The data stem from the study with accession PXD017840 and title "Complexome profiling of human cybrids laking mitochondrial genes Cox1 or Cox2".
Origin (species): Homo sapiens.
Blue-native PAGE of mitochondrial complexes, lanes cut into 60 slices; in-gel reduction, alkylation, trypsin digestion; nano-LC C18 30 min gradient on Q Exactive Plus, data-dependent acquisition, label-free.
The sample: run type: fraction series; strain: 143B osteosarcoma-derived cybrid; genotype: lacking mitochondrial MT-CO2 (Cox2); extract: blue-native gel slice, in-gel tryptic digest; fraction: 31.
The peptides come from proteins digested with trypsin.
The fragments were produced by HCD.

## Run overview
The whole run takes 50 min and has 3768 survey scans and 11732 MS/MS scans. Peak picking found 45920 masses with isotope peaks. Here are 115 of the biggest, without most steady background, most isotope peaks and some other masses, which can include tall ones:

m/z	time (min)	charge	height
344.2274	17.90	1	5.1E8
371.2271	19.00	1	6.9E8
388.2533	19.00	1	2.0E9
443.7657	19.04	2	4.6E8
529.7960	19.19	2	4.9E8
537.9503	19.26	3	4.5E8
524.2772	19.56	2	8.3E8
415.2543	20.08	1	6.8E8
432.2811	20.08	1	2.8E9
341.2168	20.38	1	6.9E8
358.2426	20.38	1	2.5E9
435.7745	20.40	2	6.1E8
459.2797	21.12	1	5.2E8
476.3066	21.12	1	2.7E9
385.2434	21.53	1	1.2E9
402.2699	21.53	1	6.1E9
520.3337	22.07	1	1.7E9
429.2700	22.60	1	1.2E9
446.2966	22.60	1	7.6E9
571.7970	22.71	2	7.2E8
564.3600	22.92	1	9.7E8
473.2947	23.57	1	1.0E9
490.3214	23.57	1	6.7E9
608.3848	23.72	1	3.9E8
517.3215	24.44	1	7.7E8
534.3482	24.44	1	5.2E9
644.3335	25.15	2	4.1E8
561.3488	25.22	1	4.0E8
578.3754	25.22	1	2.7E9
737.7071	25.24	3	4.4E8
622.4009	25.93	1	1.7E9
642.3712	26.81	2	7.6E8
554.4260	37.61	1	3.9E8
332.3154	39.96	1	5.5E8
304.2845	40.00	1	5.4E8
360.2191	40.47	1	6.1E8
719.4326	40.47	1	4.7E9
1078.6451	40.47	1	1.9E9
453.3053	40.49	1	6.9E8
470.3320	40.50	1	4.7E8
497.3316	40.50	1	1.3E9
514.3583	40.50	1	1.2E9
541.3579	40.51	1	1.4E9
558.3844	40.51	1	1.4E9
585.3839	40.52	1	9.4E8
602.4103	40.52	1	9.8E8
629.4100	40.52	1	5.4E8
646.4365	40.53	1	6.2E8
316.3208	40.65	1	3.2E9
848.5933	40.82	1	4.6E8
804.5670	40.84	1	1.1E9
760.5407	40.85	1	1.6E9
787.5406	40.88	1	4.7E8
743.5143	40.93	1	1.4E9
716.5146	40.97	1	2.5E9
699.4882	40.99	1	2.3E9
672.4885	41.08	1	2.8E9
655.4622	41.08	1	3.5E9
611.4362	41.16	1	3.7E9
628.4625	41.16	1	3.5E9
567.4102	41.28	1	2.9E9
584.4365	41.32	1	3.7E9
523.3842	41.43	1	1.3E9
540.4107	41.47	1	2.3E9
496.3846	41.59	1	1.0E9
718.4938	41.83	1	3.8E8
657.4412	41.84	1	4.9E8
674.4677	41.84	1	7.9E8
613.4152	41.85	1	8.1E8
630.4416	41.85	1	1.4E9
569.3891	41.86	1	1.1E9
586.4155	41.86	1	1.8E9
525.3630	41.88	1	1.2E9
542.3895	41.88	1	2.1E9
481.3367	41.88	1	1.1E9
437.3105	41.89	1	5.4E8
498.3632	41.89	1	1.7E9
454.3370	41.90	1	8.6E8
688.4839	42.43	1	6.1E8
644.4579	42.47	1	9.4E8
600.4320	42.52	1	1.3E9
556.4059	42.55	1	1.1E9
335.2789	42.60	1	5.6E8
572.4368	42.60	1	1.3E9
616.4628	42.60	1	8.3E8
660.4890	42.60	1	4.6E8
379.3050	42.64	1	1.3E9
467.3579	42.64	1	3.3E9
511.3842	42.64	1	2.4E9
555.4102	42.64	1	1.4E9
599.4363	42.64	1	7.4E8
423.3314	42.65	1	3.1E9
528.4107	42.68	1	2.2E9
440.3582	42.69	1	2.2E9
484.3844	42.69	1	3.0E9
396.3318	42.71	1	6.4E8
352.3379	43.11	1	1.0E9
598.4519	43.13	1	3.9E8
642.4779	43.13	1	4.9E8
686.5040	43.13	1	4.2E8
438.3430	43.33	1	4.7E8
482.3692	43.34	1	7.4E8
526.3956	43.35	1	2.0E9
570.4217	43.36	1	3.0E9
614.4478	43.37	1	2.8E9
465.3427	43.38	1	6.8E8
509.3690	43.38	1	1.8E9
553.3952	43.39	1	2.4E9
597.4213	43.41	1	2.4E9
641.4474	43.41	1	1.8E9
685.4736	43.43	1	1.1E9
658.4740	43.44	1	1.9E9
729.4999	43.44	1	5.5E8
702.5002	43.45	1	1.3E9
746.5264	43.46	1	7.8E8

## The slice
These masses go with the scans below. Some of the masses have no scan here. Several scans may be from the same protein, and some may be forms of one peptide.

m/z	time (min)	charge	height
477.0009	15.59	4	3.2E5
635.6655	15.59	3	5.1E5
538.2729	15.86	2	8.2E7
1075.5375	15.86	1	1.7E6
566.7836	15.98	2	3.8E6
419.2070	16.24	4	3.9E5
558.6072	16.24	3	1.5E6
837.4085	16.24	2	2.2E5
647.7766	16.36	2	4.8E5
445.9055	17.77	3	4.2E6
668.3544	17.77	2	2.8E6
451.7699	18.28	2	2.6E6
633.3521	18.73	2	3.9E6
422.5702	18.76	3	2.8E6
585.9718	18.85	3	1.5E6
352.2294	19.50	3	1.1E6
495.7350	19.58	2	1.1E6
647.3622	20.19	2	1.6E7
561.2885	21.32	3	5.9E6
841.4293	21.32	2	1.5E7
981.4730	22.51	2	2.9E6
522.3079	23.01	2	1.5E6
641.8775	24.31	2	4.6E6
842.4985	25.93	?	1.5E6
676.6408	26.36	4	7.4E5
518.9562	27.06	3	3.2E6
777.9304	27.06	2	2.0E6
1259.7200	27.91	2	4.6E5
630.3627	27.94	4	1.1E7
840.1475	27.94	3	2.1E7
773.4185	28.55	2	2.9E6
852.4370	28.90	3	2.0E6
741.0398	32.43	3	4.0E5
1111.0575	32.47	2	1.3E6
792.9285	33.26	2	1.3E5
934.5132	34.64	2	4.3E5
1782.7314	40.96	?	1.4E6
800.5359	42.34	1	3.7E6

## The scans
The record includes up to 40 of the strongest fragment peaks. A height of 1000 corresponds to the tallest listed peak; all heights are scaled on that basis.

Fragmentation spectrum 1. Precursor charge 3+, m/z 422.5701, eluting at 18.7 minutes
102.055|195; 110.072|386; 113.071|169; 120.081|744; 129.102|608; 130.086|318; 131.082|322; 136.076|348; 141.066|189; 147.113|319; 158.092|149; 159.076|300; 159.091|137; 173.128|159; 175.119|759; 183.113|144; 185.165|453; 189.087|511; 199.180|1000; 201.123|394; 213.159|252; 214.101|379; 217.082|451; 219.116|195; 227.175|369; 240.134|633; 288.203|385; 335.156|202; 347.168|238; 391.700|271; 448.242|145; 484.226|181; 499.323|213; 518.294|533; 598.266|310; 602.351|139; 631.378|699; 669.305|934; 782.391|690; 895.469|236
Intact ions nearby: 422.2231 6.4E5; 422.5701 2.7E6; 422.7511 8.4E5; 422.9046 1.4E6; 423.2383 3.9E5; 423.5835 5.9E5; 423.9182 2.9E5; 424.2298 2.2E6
Interpreted peaks: 175.119: y1, 347.168: y3, 484.226: y4, 598.266: y5, 669.305: y6, 335.156: y6^2, 782.391: y7, 391.700: y7^2, 895.469: y8, 448.242: y8^2, 159.076: b2, 158.092: y1-NH3, 141.066: b2-H2O, 240.134: b3-H2O, 131.082: a2, 110.072: H immonium
Candidate: GTVIIIANHGDR
Probability: 99%
Source protein: UTP--glucose-1-phosphate uridylyltransferase (UGP2, Q16851)

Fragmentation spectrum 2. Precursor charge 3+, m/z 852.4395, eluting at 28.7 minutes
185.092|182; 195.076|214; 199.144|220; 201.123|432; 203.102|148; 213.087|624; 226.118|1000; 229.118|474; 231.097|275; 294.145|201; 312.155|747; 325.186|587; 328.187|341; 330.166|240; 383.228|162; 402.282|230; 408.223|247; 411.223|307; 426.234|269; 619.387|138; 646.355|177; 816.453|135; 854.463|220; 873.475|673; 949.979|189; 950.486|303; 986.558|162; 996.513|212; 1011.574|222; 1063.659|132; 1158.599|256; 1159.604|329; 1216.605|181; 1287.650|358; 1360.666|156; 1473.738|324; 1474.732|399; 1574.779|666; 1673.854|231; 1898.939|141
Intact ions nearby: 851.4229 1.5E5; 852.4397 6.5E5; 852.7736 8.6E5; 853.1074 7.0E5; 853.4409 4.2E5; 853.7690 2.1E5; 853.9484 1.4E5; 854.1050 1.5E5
Interpreted peaks: 402.282: y3, 646.355: y5, 816.453: y7, 873.475: y8, 986.558: y9, 1158.599: y10, 1287.650: y11, 1473.738: y12, 1574.779: y13, 1673.854: y14, 1898.939: y16, 949.979: y16^2, 231.097: b2, 330.166: b3, 213.087: b2-H2O, 312.155: b3-H2O, 411.223: b4-H2O, 203.102: a2, 199.144: int(VV), 201.123: int(TV), 226.118: int(PQ), 229.118: int(VE), 325.186: int(VPQ), 328.187: int(VVE), 426.234: int(PQVT), 950.486: y16^2 13C, 1159.604: y10 13C, 1474.732: y12 13C
Candidate: ETVVEVPQVTWED[Carbamidomethyl]IGGLEDVKR
Probability: 85%
Source protein: Transitional endoplasmic reticulum ATPase (VCP, P55072)

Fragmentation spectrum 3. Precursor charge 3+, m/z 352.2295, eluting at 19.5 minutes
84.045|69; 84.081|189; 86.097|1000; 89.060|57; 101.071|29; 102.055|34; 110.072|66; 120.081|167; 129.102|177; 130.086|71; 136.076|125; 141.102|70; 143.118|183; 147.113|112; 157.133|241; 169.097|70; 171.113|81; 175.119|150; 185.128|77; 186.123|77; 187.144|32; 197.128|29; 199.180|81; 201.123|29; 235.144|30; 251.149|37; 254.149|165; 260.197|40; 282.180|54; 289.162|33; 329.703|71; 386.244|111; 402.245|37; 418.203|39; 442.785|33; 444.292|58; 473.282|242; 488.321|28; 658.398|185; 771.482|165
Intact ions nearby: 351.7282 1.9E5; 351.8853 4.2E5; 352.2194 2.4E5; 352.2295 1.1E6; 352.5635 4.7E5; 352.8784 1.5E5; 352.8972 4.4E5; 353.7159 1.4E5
Interpreted peaks: 175.119: y1, 402.245: y3, 473.282: y4, 658.398: y5, 329.703: y5^2, 771.482: y6, 386.244: y6^2, 442.785: y7^2, 171.113: b2, 143.118: a2, 157.133: int(AI-CO), 185.128: int(AI), 86.097: L/I immonium
Candidate: VAILK[Carbamidomethyl]ANLR
Probability: 90%
Source protein: Transitional endoplasmic reticulum ATPase (VCP, P55072)

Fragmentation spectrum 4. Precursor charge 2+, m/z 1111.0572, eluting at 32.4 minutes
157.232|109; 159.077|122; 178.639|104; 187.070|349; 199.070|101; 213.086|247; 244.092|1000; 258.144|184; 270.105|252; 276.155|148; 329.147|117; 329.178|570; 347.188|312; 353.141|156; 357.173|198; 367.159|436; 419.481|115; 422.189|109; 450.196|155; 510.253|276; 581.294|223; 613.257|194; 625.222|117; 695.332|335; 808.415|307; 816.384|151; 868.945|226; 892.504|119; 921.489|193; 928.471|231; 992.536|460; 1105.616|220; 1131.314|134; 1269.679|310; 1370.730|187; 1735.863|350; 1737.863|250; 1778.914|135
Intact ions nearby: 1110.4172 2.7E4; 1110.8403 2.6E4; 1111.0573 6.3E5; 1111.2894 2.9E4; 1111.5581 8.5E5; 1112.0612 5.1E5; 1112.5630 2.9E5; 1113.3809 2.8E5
Interpreted peaks: 276.155: y2, 347.188: y3, 510.253: y4, 581.294: y5, 695.332: y6, 808.415: y7, 921.489: y8, 992.536: y9, 1105.616: y10, 1735.863: y16, 187.070: b2, 244.092: b3, 357.173: b4, 258.144: y2-H2O, 329.178: y3-H2O, 159.077: a2, 213.086: int(PD), 270.105: int(GPD), 367.159: int(PGPD)
Candidate: DAGIEPGPDTYLALLNAYAEK
Probability: 99%
Source protein: Leucine-rich PPR motif-containing protein, mitochondrial (LRPPRC, P42704)

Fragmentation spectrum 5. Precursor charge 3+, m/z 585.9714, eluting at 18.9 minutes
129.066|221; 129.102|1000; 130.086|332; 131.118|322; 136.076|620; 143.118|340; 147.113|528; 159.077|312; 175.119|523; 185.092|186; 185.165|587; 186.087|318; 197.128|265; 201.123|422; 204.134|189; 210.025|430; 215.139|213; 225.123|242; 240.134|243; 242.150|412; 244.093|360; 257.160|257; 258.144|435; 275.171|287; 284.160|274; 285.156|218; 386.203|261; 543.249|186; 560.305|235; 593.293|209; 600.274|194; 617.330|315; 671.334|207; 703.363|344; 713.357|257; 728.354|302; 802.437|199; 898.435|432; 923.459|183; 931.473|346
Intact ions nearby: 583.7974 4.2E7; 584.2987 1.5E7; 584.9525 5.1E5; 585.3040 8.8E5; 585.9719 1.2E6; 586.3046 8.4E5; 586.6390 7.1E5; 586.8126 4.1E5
Interpreted peaks: 147.113: y1, 275.171: y2, 560.305: y5, 186.087: b1, 600.274: b4, 713.357: b5, 898.435: b7, 129.102: y1-H2O, 130.086: y1-NH3, 257.160: y2-H2O, 258.144: y2-NH3, 386.203: y3-H2O, 671.334: y6-NH3, 285.156: int(QGV)
Candidate: [Carbamidomethyl]-QREELGQGLQGVEQK
Probability: 50%
Not ruled out: QREE[Carbamidomethyl]LGQGLQGVEQK (10%); QRE[Carbamidomethyl]ELGQGLQGVEQK (10%)
The site of the modification is ambiguous.
Source protein: Cytoskeleton-associated protein 4 (CKAP4, Q07065), if the peptide is right

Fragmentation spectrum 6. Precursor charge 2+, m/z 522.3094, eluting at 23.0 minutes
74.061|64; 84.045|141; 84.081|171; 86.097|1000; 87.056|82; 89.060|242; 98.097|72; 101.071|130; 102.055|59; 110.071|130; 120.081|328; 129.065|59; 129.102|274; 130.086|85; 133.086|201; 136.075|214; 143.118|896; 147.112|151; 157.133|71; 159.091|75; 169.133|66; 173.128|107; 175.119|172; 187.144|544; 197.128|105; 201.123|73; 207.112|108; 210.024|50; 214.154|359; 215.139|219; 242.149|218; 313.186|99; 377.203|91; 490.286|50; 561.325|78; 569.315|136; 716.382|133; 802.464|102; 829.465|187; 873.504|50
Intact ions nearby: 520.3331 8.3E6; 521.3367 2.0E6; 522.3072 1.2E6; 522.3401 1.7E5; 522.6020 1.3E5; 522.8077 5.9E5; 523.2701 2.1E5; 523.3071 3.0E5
Interpreted peaks: 147.112: y1, 377.203: y3, 490.286: y4, 561.325: y5, 802.464: y7, 873.504: y8, 242.149: b2, 129.102: y1-H2O, 130.086: y1-NH3, 143.118: a1, 214.154: a2, 187.144: int(LT-CO), 197.128: int(LT-H2O), 215.139: int(LT), 313.186: int(ALQ), 74.061: T immonium, 84.045: E-H2O immonium, 84.081: K-NH3 immonium, 86.097: L/I immonium, 101.071: Q immonium, 102.055: E immonium
Candidate: [Carbamidomethyl]-LALQALTEK
Probability: 70%
Source protein: Cytoskeleton-associated protein 4 (CKAP4, Q07065), if the peptide is right

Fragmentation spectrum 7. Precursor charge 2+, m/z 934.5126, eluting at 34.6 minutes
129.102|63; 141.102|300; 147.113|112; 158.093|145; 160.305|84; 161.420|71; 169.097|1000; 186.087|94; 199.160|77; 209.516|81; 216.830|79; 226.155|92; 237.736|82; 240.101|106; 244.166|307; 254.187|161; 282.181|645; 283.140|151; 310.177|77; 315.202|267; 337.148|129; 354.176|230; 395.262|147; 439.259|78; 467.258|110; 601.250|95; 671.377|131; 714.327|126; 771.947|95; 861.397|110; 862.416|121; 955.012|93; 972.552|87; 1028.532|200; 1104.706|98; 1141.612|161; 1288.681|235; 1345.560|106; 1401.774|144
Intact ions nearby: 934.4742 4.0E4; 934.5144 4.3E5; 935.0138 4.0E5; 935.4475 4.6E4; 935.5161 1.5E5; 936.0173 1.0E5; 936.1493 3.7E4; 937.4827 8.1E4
Interpreted peaks: 147.113: y1, 244.166: y2, 315.202: y3, 671.377: y6, 1028.532: y9, 1141.612: y10, 1288.681: y11, 1401.774: y12, 186.087: b2, 283.140: b3, 354.176: b4, 467.258: b5, 129.102: y1-H2O, 226.155: y2-H2O, 337.148: b4-NH3, 158.093: a2, 282.181: int(PAI), 395.262: int(PAII)
Candidate: NAPAIIFIDELD[Carbamidomethyl]AIAPK
Probability: 65%
Source protein: Transitional endoplasmic reticulum ATPase (VCP, P55072), if the peptide is right

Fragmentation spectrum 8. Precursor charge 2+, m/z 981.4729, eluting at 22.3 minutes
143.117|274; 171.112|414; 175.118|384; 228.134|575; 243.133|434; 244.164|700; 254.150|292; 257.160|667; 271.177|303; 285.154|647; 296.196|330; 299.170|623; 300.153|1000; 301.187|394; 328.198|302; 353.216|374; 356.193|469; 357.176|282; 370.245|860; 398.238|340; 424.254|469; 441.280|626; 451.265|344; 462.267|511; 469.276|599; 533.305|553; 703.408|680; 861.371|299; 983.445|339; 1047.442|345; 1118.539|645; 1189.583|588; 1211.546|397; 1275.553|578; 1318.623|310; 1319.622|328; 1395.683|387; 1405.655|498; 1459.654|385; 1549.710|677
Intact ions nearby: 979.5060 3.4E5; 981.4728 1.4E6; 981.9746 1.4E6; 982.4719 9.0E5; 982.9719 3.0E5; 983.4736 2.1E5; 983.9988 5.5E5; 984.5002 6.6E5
Interpreted peaks: 175.118: y1, 462.267: y4, 533.305: y5, 703.408: y7, 1118.539: y10, 1189.583: y11, 1318.623: y12, 1405.655: y13, 1549.710: y15, 243.133: b2, 300.153: b3, 257.160: y2-NH3, 228.134: int(GLG), 357.176: int(EGLG), 1319.622: y12 13C
Candidate: LEGLGSSEAD[Carbamidomethyl]QDGLASTVR
Probability: 35%
Not ruled out: LEGLGSSEADQD[Carbamidomethyl]GLASTVR (35%)
The site of the modification is ambiguous.
Source protein: Cytoskeleton-associated protein 4 (CKAP4, Q07065), if the peptide is right

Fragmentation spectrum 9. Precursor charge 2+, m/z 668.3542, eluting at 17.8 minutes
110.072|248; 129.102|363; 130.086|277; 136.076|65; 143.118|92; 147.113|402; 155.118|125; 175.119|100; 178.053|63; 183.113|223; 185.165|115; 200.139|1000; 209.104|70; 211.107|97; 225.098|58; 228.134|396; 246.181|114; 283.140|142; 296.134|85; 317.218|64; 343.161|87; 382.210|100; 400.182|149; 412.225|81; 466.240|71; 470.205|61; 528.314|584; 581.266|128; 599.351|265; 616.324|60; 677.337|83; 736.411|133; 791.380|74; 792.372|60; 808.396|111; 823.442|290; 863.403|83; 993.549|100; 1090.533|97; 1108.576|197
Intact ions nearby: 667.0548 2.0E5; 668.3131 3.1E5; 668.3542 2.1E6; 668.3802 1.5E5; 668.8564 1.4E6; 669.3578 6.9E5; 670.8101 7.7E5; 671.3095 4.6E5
Interpreted peaks: 147.113: y1, 246.181: y2, 317.218: y3, 528.314: y5, 599.351: y6, 736.411: y7, 823.442: y8, 412.225: y8^2, 993.549: y10, 1108.576: y11, 228.134: b2, 343.161: b3, 400.182: b4, 808.396: b8, 1090.533: b11, 129.102: y1-H2O, 130.086: y1-NH3, 211.107: b2-NH3, 200.139: a2, 209.104: int(HA), 225.098: int(SH), 283.140: int(APN), 296.134: int(SHA), 382.210: int(PNAV), 110.072: H immonium
Candidate: NLDGISHAPNAVK
Probability: 99%
Source protein: Gamma-glutamyl hydrolase (GGH, Q92820)

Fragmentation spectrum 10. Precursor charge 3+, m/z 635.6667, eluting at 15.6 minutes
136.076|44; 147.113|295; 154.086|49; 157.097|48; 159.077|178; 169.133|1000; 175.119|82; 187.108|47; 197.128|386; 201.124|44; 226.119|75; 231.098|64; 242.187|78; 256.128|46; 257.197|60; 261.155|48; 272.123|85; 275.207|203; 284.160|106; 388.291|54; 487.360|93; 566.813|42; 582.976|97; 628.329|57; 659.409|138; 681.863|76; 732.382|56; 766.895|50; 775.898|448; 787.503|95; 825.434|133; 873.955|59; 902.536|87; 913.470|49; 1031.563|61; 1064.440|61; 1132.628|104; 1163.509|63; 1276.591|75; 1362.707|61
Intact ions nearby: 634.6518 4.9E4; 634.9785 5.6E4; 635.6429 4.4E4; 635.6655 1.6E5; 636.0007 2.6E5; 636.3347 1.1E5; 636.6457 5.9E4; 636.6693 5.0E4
Interpreted peaks: 147.113: y1, 275.207: y2, 388.291: y3, 487.360: y4, 659.409: y6, 787.503: y7, 902.536: y8, 1031.563: y9, 1132.628: y10, 566.813: y10^2, 1362.707: y12, 681.863: y12^2, 732.382: y13^2, 775.898: y14^2, 825.434: y15^2, 873.955: y16^2, 582.976: y16^3, 159.077: b2, 256.128: b3, 257.197: y2-H2O, 766.895: y14-H2O^2, 169.133: int(PV-CO), 187.108: int(VS), 197.128: int(PV), 231.098: int(TE), 242.187: int(IK), 272.123: int(GDV), 284.160: int(PVS)
Candidate: SAPVSTTETEDKGDVIKK
Probability: 99%
Source protein: Intermembrane lipid transfer protein VPS13A (VPS13A, Q96RL7)

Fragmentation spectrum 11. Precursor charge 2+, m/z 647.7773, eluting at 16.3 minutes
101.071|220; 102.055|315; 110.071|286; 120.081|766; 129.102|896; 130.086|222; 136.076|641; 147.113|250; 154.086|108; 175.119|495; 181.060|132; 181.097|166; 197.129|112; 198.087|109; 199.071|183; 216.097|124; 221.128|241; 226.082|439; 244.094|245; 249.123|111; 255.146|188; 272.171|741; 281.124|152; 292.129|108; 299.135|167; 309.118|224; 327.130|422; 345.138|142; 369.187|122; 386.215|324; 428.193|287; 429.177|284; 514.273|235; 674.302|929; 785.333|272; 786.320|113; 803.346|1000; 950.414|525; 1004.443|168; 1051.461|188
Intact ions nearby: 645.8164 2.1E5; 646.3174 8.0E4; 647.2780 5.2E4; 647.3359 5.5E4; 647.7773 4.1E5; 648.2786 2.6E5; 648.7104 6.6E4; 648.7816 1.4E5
Interpreted peaks: 175.119: y1, 272.171: y2, 386.215: y3, 514.273: y4, 674.302: y5, 803.346: y6, 950.414: y7, 1051.461: y8, 244.094: b2, 345.138: b3, 255.146: y2-NH3, 369.187: y3-NH3, 785.333: y6-H2O, 786.320: y6-NH3, 226.082: b2-H2O, 327.130: b3-H2O, 102.055: a1, 216.097: a2, 221.128: int(TF-CO), 249.123: int(TF), 101.071: Q immonium, 120.081: F immonium
Candidate: ENTFEC[Carbamidomethyl]QNPR
Probability: 99%
Source protein: Lymphocyte antigen 6K (LY6K, Q17RY6)

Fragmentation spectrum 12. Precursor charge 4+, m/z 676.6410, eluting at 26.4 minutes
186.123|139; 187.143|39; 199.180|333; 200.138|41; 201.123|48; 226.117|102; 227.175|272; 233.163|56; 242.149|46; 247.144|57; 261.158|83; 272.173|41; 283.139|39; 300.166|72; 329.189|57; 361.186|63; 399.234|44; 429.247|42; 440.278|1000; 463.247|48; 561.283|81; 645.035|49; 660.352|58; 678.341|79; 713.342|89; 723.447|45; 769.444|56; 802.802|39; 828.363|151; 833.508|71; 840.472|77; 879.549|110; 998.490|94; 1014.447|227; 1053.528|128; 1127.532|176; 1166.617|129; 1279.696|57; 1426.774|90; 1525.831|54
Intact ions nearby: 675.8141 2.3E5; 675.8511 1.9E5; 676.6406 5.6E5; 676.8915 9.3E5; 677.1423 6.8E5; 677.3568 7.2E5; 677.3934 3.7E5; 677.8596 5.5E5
Interpreted peaks: 329.189: y3, 879.549: y8, 440.278: y8^2, 300.166: b2, 399.234: b3, 283.139: b2-NH3, 272.173: a2, 242.149: int(IGA), 361.186: int(NVF)
Candidate: K[Carbamidomethyl]NVFIIGATNRPDIIDPAILRPGR
Probability: 20%
Not ruled out: [Carbamidomethyl]-KNVFIIGATNRPDIIDPAILRPGR (15%)
The site of the modification is ambiguous.
Source protein: Transitional endoplasmic reticulum ATPase (VCP, P55072), if the peptide is right

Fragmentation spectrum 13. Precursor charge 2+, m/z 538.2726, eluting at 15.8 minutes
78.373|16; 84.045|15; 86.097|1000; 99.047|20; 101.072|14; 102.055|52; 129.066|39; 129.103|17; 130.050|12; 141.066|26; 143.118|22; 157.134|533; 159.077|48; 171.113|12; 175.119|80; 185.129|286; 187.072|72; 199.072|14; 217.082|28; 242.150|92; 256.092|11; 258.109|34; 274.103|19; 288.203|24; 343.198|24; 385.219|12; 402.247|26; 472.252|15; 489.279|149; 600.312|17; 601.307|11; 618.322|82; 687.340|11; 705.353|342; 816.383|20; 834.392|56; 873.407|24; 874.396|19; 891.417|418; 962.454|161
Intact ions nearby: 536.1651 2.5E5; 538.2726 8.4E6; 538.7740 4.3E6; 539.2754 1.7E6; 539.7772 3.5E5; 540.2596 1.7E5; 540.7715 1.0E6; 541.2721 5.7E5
Interpreted peaks: 175.119: y1, 288.203: y2, 402.247: y3, 489.279: y4, 618.322: y5, 705.353: y6, 834.392: y7, 891.417: y8, 962.454: y9, 185.129: b2, 242.150: b3, 385.219: y3-NH3, 472.252: y4-NH3, 600.312: y5-H2O, 687.340: y6-H2O, 816.383: y7-H2O, 873.407: y8-H2O, 874.396: y8-NH3, 157.134: a2, 101.072: int(AG-CO), 129.066: int(AG), 159.077: int(GE-CO), 187.072: int(GE), 199.072: int(ES-H2O), 217.082: int(ES), 256.092: int(GES-H2O), 258.109: int(AGE), 274.103: int(GES), 84.045: E-H2O immonium, 86.097: L/I immonium, 102.055: E immonium
Candidate: LAGESESNLR
Probability: 99%
Source protein: Transitional endoplasmic reticulum ATPase (VCP, P55072)

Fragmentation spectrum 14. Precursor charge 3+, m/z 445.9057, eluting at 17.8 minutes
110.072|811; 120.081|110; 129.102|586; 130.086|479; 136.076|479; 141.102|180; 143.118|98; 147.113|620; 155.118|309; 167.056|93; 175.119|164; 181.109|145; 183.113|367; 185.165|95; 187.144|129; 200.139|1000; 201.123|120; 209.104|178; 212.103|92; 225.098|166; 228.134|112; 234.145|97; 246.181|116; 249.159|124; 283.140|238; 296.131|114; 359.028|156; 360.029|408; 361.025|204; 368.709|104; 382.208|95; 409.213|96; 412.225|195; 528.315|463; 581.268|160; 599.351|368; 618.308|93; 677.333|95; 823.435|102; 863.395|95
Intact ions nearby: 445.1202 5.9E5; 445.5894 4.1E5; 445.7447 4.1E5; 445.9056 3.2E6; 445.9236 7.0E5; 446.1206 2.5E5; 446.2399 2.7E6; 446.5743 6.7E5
Same neutral mass as scan 9, at another charge and at about the same time. Recurring here: scan 9's b2, y1, y2, y5, y6, y8 and y8^2.
Interpreted peaks: 147.113: y1, 246.181: y2, 528.315: y5, 599.351: y6, 368.709: y7^2, 823.435: y8, 412.225: y8^2, 228.134: b2, 129.102: y1-H2O, 130.086: y1-NH3, 200.139: a2, 181.109: int(HA-CO), 183.113: int(IS-H2O), 201.123: int(IS), 209.104: int(HA), 212.103: int(PN), 225.098: int(SH), 283.140: int(APN), 382.208: int(PNAV), 110.072: H immonium
Candidate: NLDGISHAPNAVK
Probability: 99%
Source protein: Gamma-glutamyl hydrolase (GGH, Q92820)

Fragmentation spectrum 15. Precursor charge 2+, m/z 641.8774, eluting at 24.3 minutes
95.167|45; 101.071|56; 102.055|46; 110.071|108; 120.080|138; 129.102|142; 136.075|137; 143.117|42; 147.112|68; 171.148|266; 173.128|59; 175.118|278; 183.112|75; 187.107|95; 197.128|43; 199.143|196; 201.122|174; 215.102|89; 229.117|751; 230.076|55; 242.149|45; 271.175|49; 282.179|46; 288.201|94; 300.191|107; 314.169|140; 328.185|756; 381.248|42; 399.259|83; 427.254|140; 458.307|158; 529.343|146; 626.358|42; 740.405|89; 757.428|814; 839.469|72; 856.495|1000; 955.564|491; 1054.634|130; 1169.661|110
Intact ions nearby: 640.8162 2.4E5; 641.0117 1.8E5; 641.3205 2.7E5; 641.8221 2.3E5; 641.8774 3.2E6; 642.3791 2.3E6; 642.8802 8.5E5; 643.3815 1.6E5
Interpreted peaks: 175.118: y1, 288.201: y2, 458.307: y4, 529.343: y5, 757.428: y7, 856.495: y8, 955.564: y9, 1054.634: y10, 1169.661: y11, 229.117: b2, 328.185: b3, 427.254: b4, 271.175: y2-NH3, 626.358: y6-NH3, 740.405: y7-NH3, 839.469: y8-NH3, 201.122: a2, 300.191: a3, 399.259: a4, 171.148: int(VV-CO), 187.107: int(DV-CO), 199.143: int(VV), 215.102: int(DV), 242.149: int(AGI), 314.169: int(DVV)
Candidate: IDVVVNNAGILR
Probability: 99%
Source protein: Peroxisomal multifunctional enzyme type 2 (HSD17B4, P51659)

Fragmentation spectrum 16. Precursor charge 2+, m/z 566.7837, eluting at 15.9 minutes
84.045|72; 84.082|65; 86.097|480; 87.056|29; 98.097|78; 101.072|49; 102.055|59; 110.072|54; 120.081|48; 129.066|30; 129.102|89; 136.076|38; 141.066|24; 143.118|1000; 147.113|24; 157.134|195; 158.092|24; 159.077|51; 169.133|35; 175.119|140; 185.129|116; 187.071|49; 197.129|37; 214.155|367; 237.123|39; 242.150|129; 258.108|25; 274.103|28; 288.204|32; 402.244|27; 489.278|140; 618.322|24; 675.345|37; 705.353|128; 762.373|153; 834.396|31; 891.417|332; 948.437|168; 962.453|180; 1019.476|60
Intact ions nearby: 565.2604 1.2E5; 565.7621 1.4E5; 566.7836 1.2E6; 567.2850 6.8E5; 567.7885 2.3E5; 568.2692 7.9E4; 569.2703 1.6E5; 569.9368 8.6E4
Interpreted peaks: 175.119: y1, 288.204: y2, 402.244: y3, 489.278: y4, 618.322: y5, 705.353: y6, 891.417: y7, 948.437: y8, 1019.476: y9, 185.129: b2, 242.150: b3, 158.092: y1-NH3, 157.134: a2, 214.155: a3, 101.072: int(AG-CO), 129.066: int(AG), 274.103: int(E[Carbamidomethyl]S), 84.045: E-H2O immonium, 86.097: L/I immonium, 87.056: N immonium, 102.055: E immonium
Candidate: LAGE[Carbamidomethyl]SESNLR
Probability: 35%
Not ruled out: LAGESE[Carbamidomethyl]SNLR (25%); [Carbamidomethyl]-LAGESESNLR (10%)
The site of the modification is ambiguous.
Source protein: Transitional endoplasmic reticulum ATPase (VCP, P55072), if the peptide is right

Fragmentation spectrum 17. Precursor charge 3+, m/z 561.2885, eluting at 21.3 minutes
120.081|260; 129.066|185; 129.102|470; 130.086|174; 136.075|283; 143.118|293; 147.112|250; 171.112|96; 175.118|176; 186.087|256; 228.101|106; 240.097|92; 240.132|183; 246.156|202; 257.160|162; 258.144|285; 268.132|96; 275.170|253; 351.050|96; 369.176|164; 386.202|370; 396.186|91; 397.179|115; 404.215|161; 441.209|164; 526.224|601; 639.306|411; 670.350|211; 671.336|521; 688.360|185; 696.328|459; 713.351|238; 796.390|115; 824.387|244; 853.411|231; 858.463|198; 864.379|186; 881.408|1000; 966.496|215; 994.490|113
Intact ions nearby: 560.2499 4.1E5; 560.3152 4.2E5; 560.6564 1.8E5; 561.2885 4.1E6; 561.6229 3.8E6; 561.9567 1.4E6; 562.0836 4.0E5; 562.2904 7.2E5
Interpreted peaks: 147.112: y1, 275.170: y2, 404.215: y3, 688.360: y6, 858.463: y8, 397.179: b3, 526.224: b4, 639.306: b5, 696.328: b6, 824.387: b7, 881.408: b8, 441.209: b8^2, 994.490: b9, 129.102: y1-H2O, 130.086: y1-NH3, 257.160: y2-H2O, 258.144: y2-NH3, 386.202: y3-H2O, 670.350: y6-H2O, 671.336: y6-NH3, 864.379: b8-NH3, 796.390: a7, 853.411: a8, 966.496: a9, 143.118: int(LG-CO), 171.112: int(LG), 186.087: int(GQ)
Candidate: [Gln->pyro-Glu]-QREELGQGLQGVEQK
Probability: 99%
Source protein: Cytoskeleton-associated protein 4 (CKAP4, Q07065)

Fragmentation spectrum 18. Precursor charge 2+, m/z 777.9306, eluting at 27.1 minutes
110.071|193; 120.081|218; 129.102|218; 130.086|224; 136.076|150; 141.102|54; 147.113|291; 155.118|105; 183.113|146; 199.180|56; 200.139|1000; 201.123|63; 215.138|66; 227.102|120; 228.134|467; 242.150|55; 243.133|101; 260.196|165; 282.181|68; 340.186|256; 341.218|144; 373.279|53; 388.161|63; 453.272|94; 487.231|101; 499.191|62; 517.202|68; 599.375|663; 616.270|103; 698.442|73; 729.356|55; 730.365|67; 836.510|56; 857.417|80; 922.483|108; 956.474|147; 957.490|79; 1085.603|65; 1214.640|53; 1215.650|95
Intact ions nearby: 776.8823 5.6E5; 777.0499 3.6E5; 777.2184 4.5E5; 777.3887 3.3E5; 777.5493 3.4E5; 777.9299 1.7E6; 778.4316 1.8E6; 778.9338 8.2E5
Interpreted peaks: 147.113: y1, 260.196: y2, 373.279: y3, 599.375: y5, 698.442: y6, 1085.603: y9, 1214.640: y10, 228.134: b2, 341.218: b3, 857.417: b7, 956.474: b8, 129.102: y1-H2O, 130.086: y1-NH3, 200.139: a2, 215.138: int(LE-CO), 227.102: int(PE), 243.133: int(LE), 340.186: int(PEL), 388.161: int(SYH), 453.272: int(PELI), 487.231: int(SYHV), 517.202: int(ESYH), 110.071: H immonium, 136.076: Y immonium
Candidate: NLLESYHVPELIK
Probability: 99%
Source protein: Leucine-rich PPR motif-containing protein, mitochondrial (LRPPRC, P42704)

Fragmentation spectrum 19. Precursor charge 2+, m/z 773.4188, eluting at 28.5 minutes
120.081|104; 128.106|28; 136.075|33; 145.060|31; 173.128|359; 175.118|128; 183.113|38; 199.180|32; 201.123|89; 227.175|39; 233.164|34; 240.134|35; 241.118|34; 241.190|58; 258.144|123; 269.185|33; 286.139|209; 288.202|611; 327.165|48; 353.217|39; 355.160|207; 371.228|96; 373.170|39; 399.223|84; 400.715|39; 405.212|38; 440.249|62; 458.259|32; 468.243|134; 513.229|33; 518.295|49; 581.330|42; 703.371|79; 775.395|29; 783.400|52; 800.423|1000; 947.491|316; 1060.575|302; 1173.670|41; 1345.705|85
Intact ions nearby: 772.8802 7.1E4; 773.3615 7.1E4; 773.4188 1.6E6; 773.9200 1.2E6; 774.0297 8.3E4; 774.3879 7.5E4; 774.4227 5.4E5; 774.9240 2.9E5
Interpreted peaks: 175.118: y1, 288.202: y2, 703.371: y7, 800.423: y8, 400.715: y8^2, 947.491: y9, 1060.575: y10, 1345.705: y13, 201.123: b2, 373.170: b4, 783.400: y8-NH3, 183.113: b2-H2O, 355.160: b4-H2O, 468.243: b5-H2O, 581.330: b6-H2O, 173.128: a2, 145.060: int(GS), 199.180: int(IL-CO), 227.175: int(IL), 286.139: int(IN[Deamidated]G), 399.223: int(IN[Deamidated]GI), 513.229: int(PGGSVD), 120.081: F immonium
Candidate: SIN[Deamidated]GILFPGGSVDLR
Probability: 90%
Not ruled out: SIGN[Deamidated]ILFPGGSVDLR (5%)
These differ by one swap of neighbours.
Source protein: Gamma-glutamyl hydrolase (GGH, Q92820)

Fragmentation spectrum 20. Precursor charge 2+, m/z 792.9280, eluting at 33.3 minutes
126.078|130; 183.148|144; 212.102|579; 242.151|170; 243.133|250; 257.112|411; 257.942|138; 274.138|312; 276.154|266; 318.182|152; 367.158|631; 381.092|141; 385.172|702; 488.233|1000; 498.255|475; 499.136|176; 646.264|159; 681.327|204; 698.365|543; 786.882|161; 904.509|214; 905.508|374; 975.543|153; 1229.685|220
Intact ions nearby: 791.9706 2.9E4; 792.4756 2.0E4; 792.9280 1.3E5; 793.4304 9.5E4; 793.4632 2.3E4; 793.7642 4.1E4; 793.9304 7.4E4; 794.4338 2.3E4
Interpreted peaks: 276.154: y2, 488.233: y4, 698.365: y6, 257.112: b2, 385.172: b3, 498.255: b4, 367.158: b3-H2O, 242.151: int(QL)
Candidate: [Formyl]-LDQLIYIPLPDEK
Probability: 85%
Source protein: Transitional endoplasmic reticulum ATPase (VCP, P55072)

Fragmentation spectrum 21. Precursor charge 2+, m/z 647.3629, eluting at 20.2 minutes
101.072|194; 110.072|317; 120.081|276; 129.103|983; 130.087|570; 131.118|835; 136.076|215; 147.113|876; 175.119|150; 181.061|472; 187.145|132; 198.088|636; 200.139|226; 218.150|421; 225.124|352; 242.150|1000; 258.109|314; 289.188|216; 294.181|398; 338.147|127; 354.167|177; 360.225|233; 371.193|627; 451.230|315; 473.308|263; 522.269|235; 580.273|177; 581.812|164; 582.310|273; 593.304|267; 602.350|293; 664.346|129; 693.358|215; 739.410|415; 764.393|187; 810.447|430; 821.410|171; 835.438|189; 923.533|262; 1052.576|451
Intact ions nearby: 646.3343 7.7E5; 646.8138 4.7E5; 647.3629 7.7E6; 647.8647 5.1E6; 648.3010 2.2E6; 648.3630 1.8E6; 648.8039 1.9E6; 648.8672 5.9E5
Interpreted peaks: 147.113: y1, 218.150: y2, 289.188: y3, 360.225: y4, 473.308: y5, 602.350: y6, 739.410: y7, 810.447: y8, 923.533: y9, 1052.576: y10, 242.150: b2, 371.193: b3, 821.410: b7, 129.103: y1-H2O, 130.087: y1-NH3, 200.139: y2-H2O, 581.812: y11-H2O^2, 582.310: y11-NH3^2, 225.124: b2-NH3, 354.167: b3-NH3, 258.109: int(QE), 338.147: int(AHE), 451.230: int(ELAH), 101.072: Q immonium, 110.072: H immonium
Candidate: IQELAHELAAAK
Probability: 99%
Source protein: Peroxisomal membrane protein PEX14 (PEX14, O75381)

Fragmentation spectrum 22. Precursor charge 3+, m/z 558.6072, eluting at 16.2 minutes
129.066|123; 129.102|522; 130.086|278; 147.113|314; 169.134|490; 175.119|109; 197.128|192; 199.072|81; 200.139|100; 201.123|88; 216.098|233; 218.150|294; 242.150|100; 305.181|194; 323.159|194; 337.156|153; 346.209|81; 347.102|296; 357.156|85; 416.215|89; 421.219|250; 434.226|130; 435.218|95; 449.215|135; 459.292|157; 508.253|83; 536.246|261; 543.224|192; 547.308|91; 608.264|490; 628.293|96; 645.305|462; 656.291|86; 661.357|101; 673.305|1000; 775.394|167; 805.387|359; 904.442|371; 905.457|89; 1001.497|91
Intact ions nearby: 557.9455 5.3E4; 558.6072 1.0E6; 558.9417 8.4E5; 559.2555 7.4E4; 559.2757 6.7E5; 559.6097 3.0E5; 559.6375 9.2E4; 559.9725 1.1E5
Interpreted peaks: 147.113: y1, 218.150: y2, 346.209: y3, 459.292: y4, 805.387: y7, 449.215: b3, 536.246: b4, 673.305: b5, 337.156: b5^2, 435.218: b7^2, 608.264: b10^2, 129.102: y1-H2O, 130.086: y1-NH3, 200.139: y2-H2O, 201.123: y2-NH3, 421.219: a3, 508.253: a4, 169.134: int(PV-CO), 197.128: int(PV), 242.150: int(LQ), 347.102: int(C[Carbamidomethyl]AD), 543.224: int(PVC[Carbamidomethyl]AD)
Candidate: RYESHPVC[Carbamidomethyl]ADLQAK
Probability: 99%
Source protein: MICOS complex subunit MIC19 (CHCHD3, Q9NX63)

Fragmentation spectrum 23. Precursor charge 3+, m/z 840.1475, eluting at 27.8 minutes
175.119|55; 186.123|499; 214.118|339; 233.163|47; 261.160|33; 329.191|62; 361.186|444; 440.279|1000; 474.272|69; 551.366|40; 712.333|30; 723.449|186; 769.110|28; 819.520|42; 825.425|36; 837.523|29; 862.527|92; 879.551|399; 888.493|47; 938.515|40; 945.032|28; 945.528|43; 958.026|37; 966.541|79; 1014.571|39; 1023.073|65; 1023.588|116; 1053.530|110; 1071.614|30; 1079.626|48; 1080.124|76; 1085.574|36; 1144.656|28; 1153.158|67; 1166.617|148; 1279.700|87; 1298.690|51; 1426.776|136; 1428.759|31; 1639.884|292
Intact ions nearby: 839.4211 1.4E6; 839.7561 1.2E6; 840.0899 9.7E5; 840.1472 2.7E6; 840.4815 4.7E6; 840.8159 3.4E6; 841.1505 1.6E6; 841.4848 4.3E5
Interpreted peaks: 175.119: y1, 329.191: y3, 879.551: y8, 440.279: y8^2, 966.541: y18^2, 1023.073: y19^2, 1079.626: y20^2, 1153.158: y21^2, 769.110: y21^3, 214.118: b2, 361.186: b3, 474.272: b4, 1298.690: b12, 1639.884: b15, 862.527: y8-NH3, 958.026: y18-NH3^2, 1014.571: y19-NH3^2, 1144.656: y21-NH3^2, 186.123: a2, 233.163: int(FI-CO), 261.160: int(FI), 551.366: int(PAILR), 1080.124: y20^2 13C
Candidate: NVFIIGATNRPDIIDPAILRPGR
Probability: 90%
Source protein: Transitional endoplasmic reticulum ATPase (VCP, P55072)

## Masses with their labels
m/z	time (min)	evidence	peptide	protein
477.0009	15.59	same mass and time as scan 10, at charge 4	SAPVSTTETEDKGDVIKK	VPS13A
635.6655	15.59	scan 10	SAPVSTTETEDKGDVIKK	VPS13A
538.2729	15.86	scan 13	LAGESESNLR	VCP
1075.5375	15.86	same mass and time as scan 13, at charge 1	LAGESESNLR	VCP
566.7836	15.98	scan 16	LAGE[Carbamidomethyl]SESNLR (only a guess)	VCP, if the peptide is right
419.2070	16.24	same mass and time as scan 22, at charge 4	RYESHPVC[Carbamidomethyl]ADLQAK	CHCHD3
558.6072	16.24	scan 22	RYESHPVC[Carbamidomethyl]ADLQAK	CHCHD3
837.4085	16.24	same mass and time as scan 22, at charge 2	RYESHPVC[Carbamidomethyl]ADLQAK	CHCHD3
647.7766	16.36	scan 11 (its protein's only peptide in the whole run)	ENTFEC[Carbamidomethyl]QNPR	LY6K (rests on one peptide)
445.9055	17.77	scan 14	NLDGISHAPNAVK	GGH
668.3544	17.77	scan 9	NLDGISHAPNAVK	GGH
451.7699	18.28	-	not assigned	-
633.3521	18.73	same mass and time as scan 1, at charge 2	GTVIIIANHGDR	UGP2
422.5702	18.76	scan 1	GTVIIIANHGDR	UGP2
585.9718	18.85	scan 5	[Carbamidomethyl]-QREELGQGLQGVEQK (uncertain)	CKAP4, if the peptide is right
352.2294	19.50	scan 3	VAILK[Carbamidomethyl]ANLR	VCP
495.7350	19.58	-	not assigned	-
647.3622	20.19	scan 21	IQELAHELAAAK	PEX14
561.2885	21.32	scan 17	[Gln->pyro-Glu]-QREELGQGLQGVEQK	CKAP4
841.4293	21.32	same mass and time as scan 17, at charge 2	[Gln->pyro-Glu]-QREELGQGLQGVEQK	CKAP4
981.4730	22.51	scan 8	LEGLGSSEAD[Carbamidomethyl]QDGLASTVR (only a guess)	CKAP4, if the peptide is right
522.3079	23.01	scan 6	[Carbamidomethyl]-LALQALTEK (uncertain)	CKAP4, if the peptide is right
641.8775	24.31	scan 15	IDVVVNNAGILR	HSD17B4
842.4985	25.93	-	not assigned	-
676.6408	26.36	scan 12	K[Carbamidomethyl]NVFIIGATNRPDIIDPAILRPGR (only a guess)	VCP, if the peptide is right
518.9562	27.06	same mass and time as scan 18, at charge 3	NLLESYHVPELIK	LRPPRC
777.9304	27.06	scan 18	NLLESYHVPELIK	LRPPRC
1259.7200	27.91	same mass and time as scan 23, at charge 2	NVFIIGATNRPDIIDPAILRPGR	VCP
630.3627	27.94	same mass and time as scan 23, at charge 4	NVFIIGATNRPDIIDPAILRPGR	VCP
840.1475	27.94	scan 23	NVFIIGATNRPDIIDPAILRPGR	VCP
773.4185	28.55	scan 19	SIN[Deamidated]GILFPGGSVDLR	GGH
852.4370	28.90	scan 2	ETVVEVPQVTWED[Carbamidomethyl]IGGLEDVKR	VCP
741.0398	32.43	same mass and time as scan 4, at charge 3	DAGIEPGPDTYLALLNAYAEK	LRPPRC
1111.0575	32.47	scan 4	DAGIEPGPDTYLALLNAYAEK	LRPPRC
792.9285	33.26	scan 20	[Formyl]-LDQLIYIPLPDEK	VCP
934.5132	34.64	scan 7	NAPAIIFIDELD[Carbamidomethyl]AIAPK (uncertain)	VCP, if the peptide is right
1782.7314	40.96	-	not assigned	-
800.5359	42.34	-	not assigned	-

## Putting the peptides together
- Scans 2, 3, 13, 20 and 23: 5 peptides of Transitional endoplasmic reticulum ATPase (VCP, P55072). These scans cover residues 278-287, 466-487, 616-651 and 654-662 of its 806 residues. Scans 7, 12 and 16 may belong here too.
- Scans 4 and 18: 2 peptides of Leucine-rich PPR motif-containing protein, mitochondrial (LRPPRC, P42704). These scans cover residues 260-280 and 628-640 of its 1394 residues.
- Scans 9, 14 and 19: 2 peptides of Gamma-glutamyl hydrolase (GGH, Q92820). These scans cover residues 89-103 and 254-266 of its 318 residues.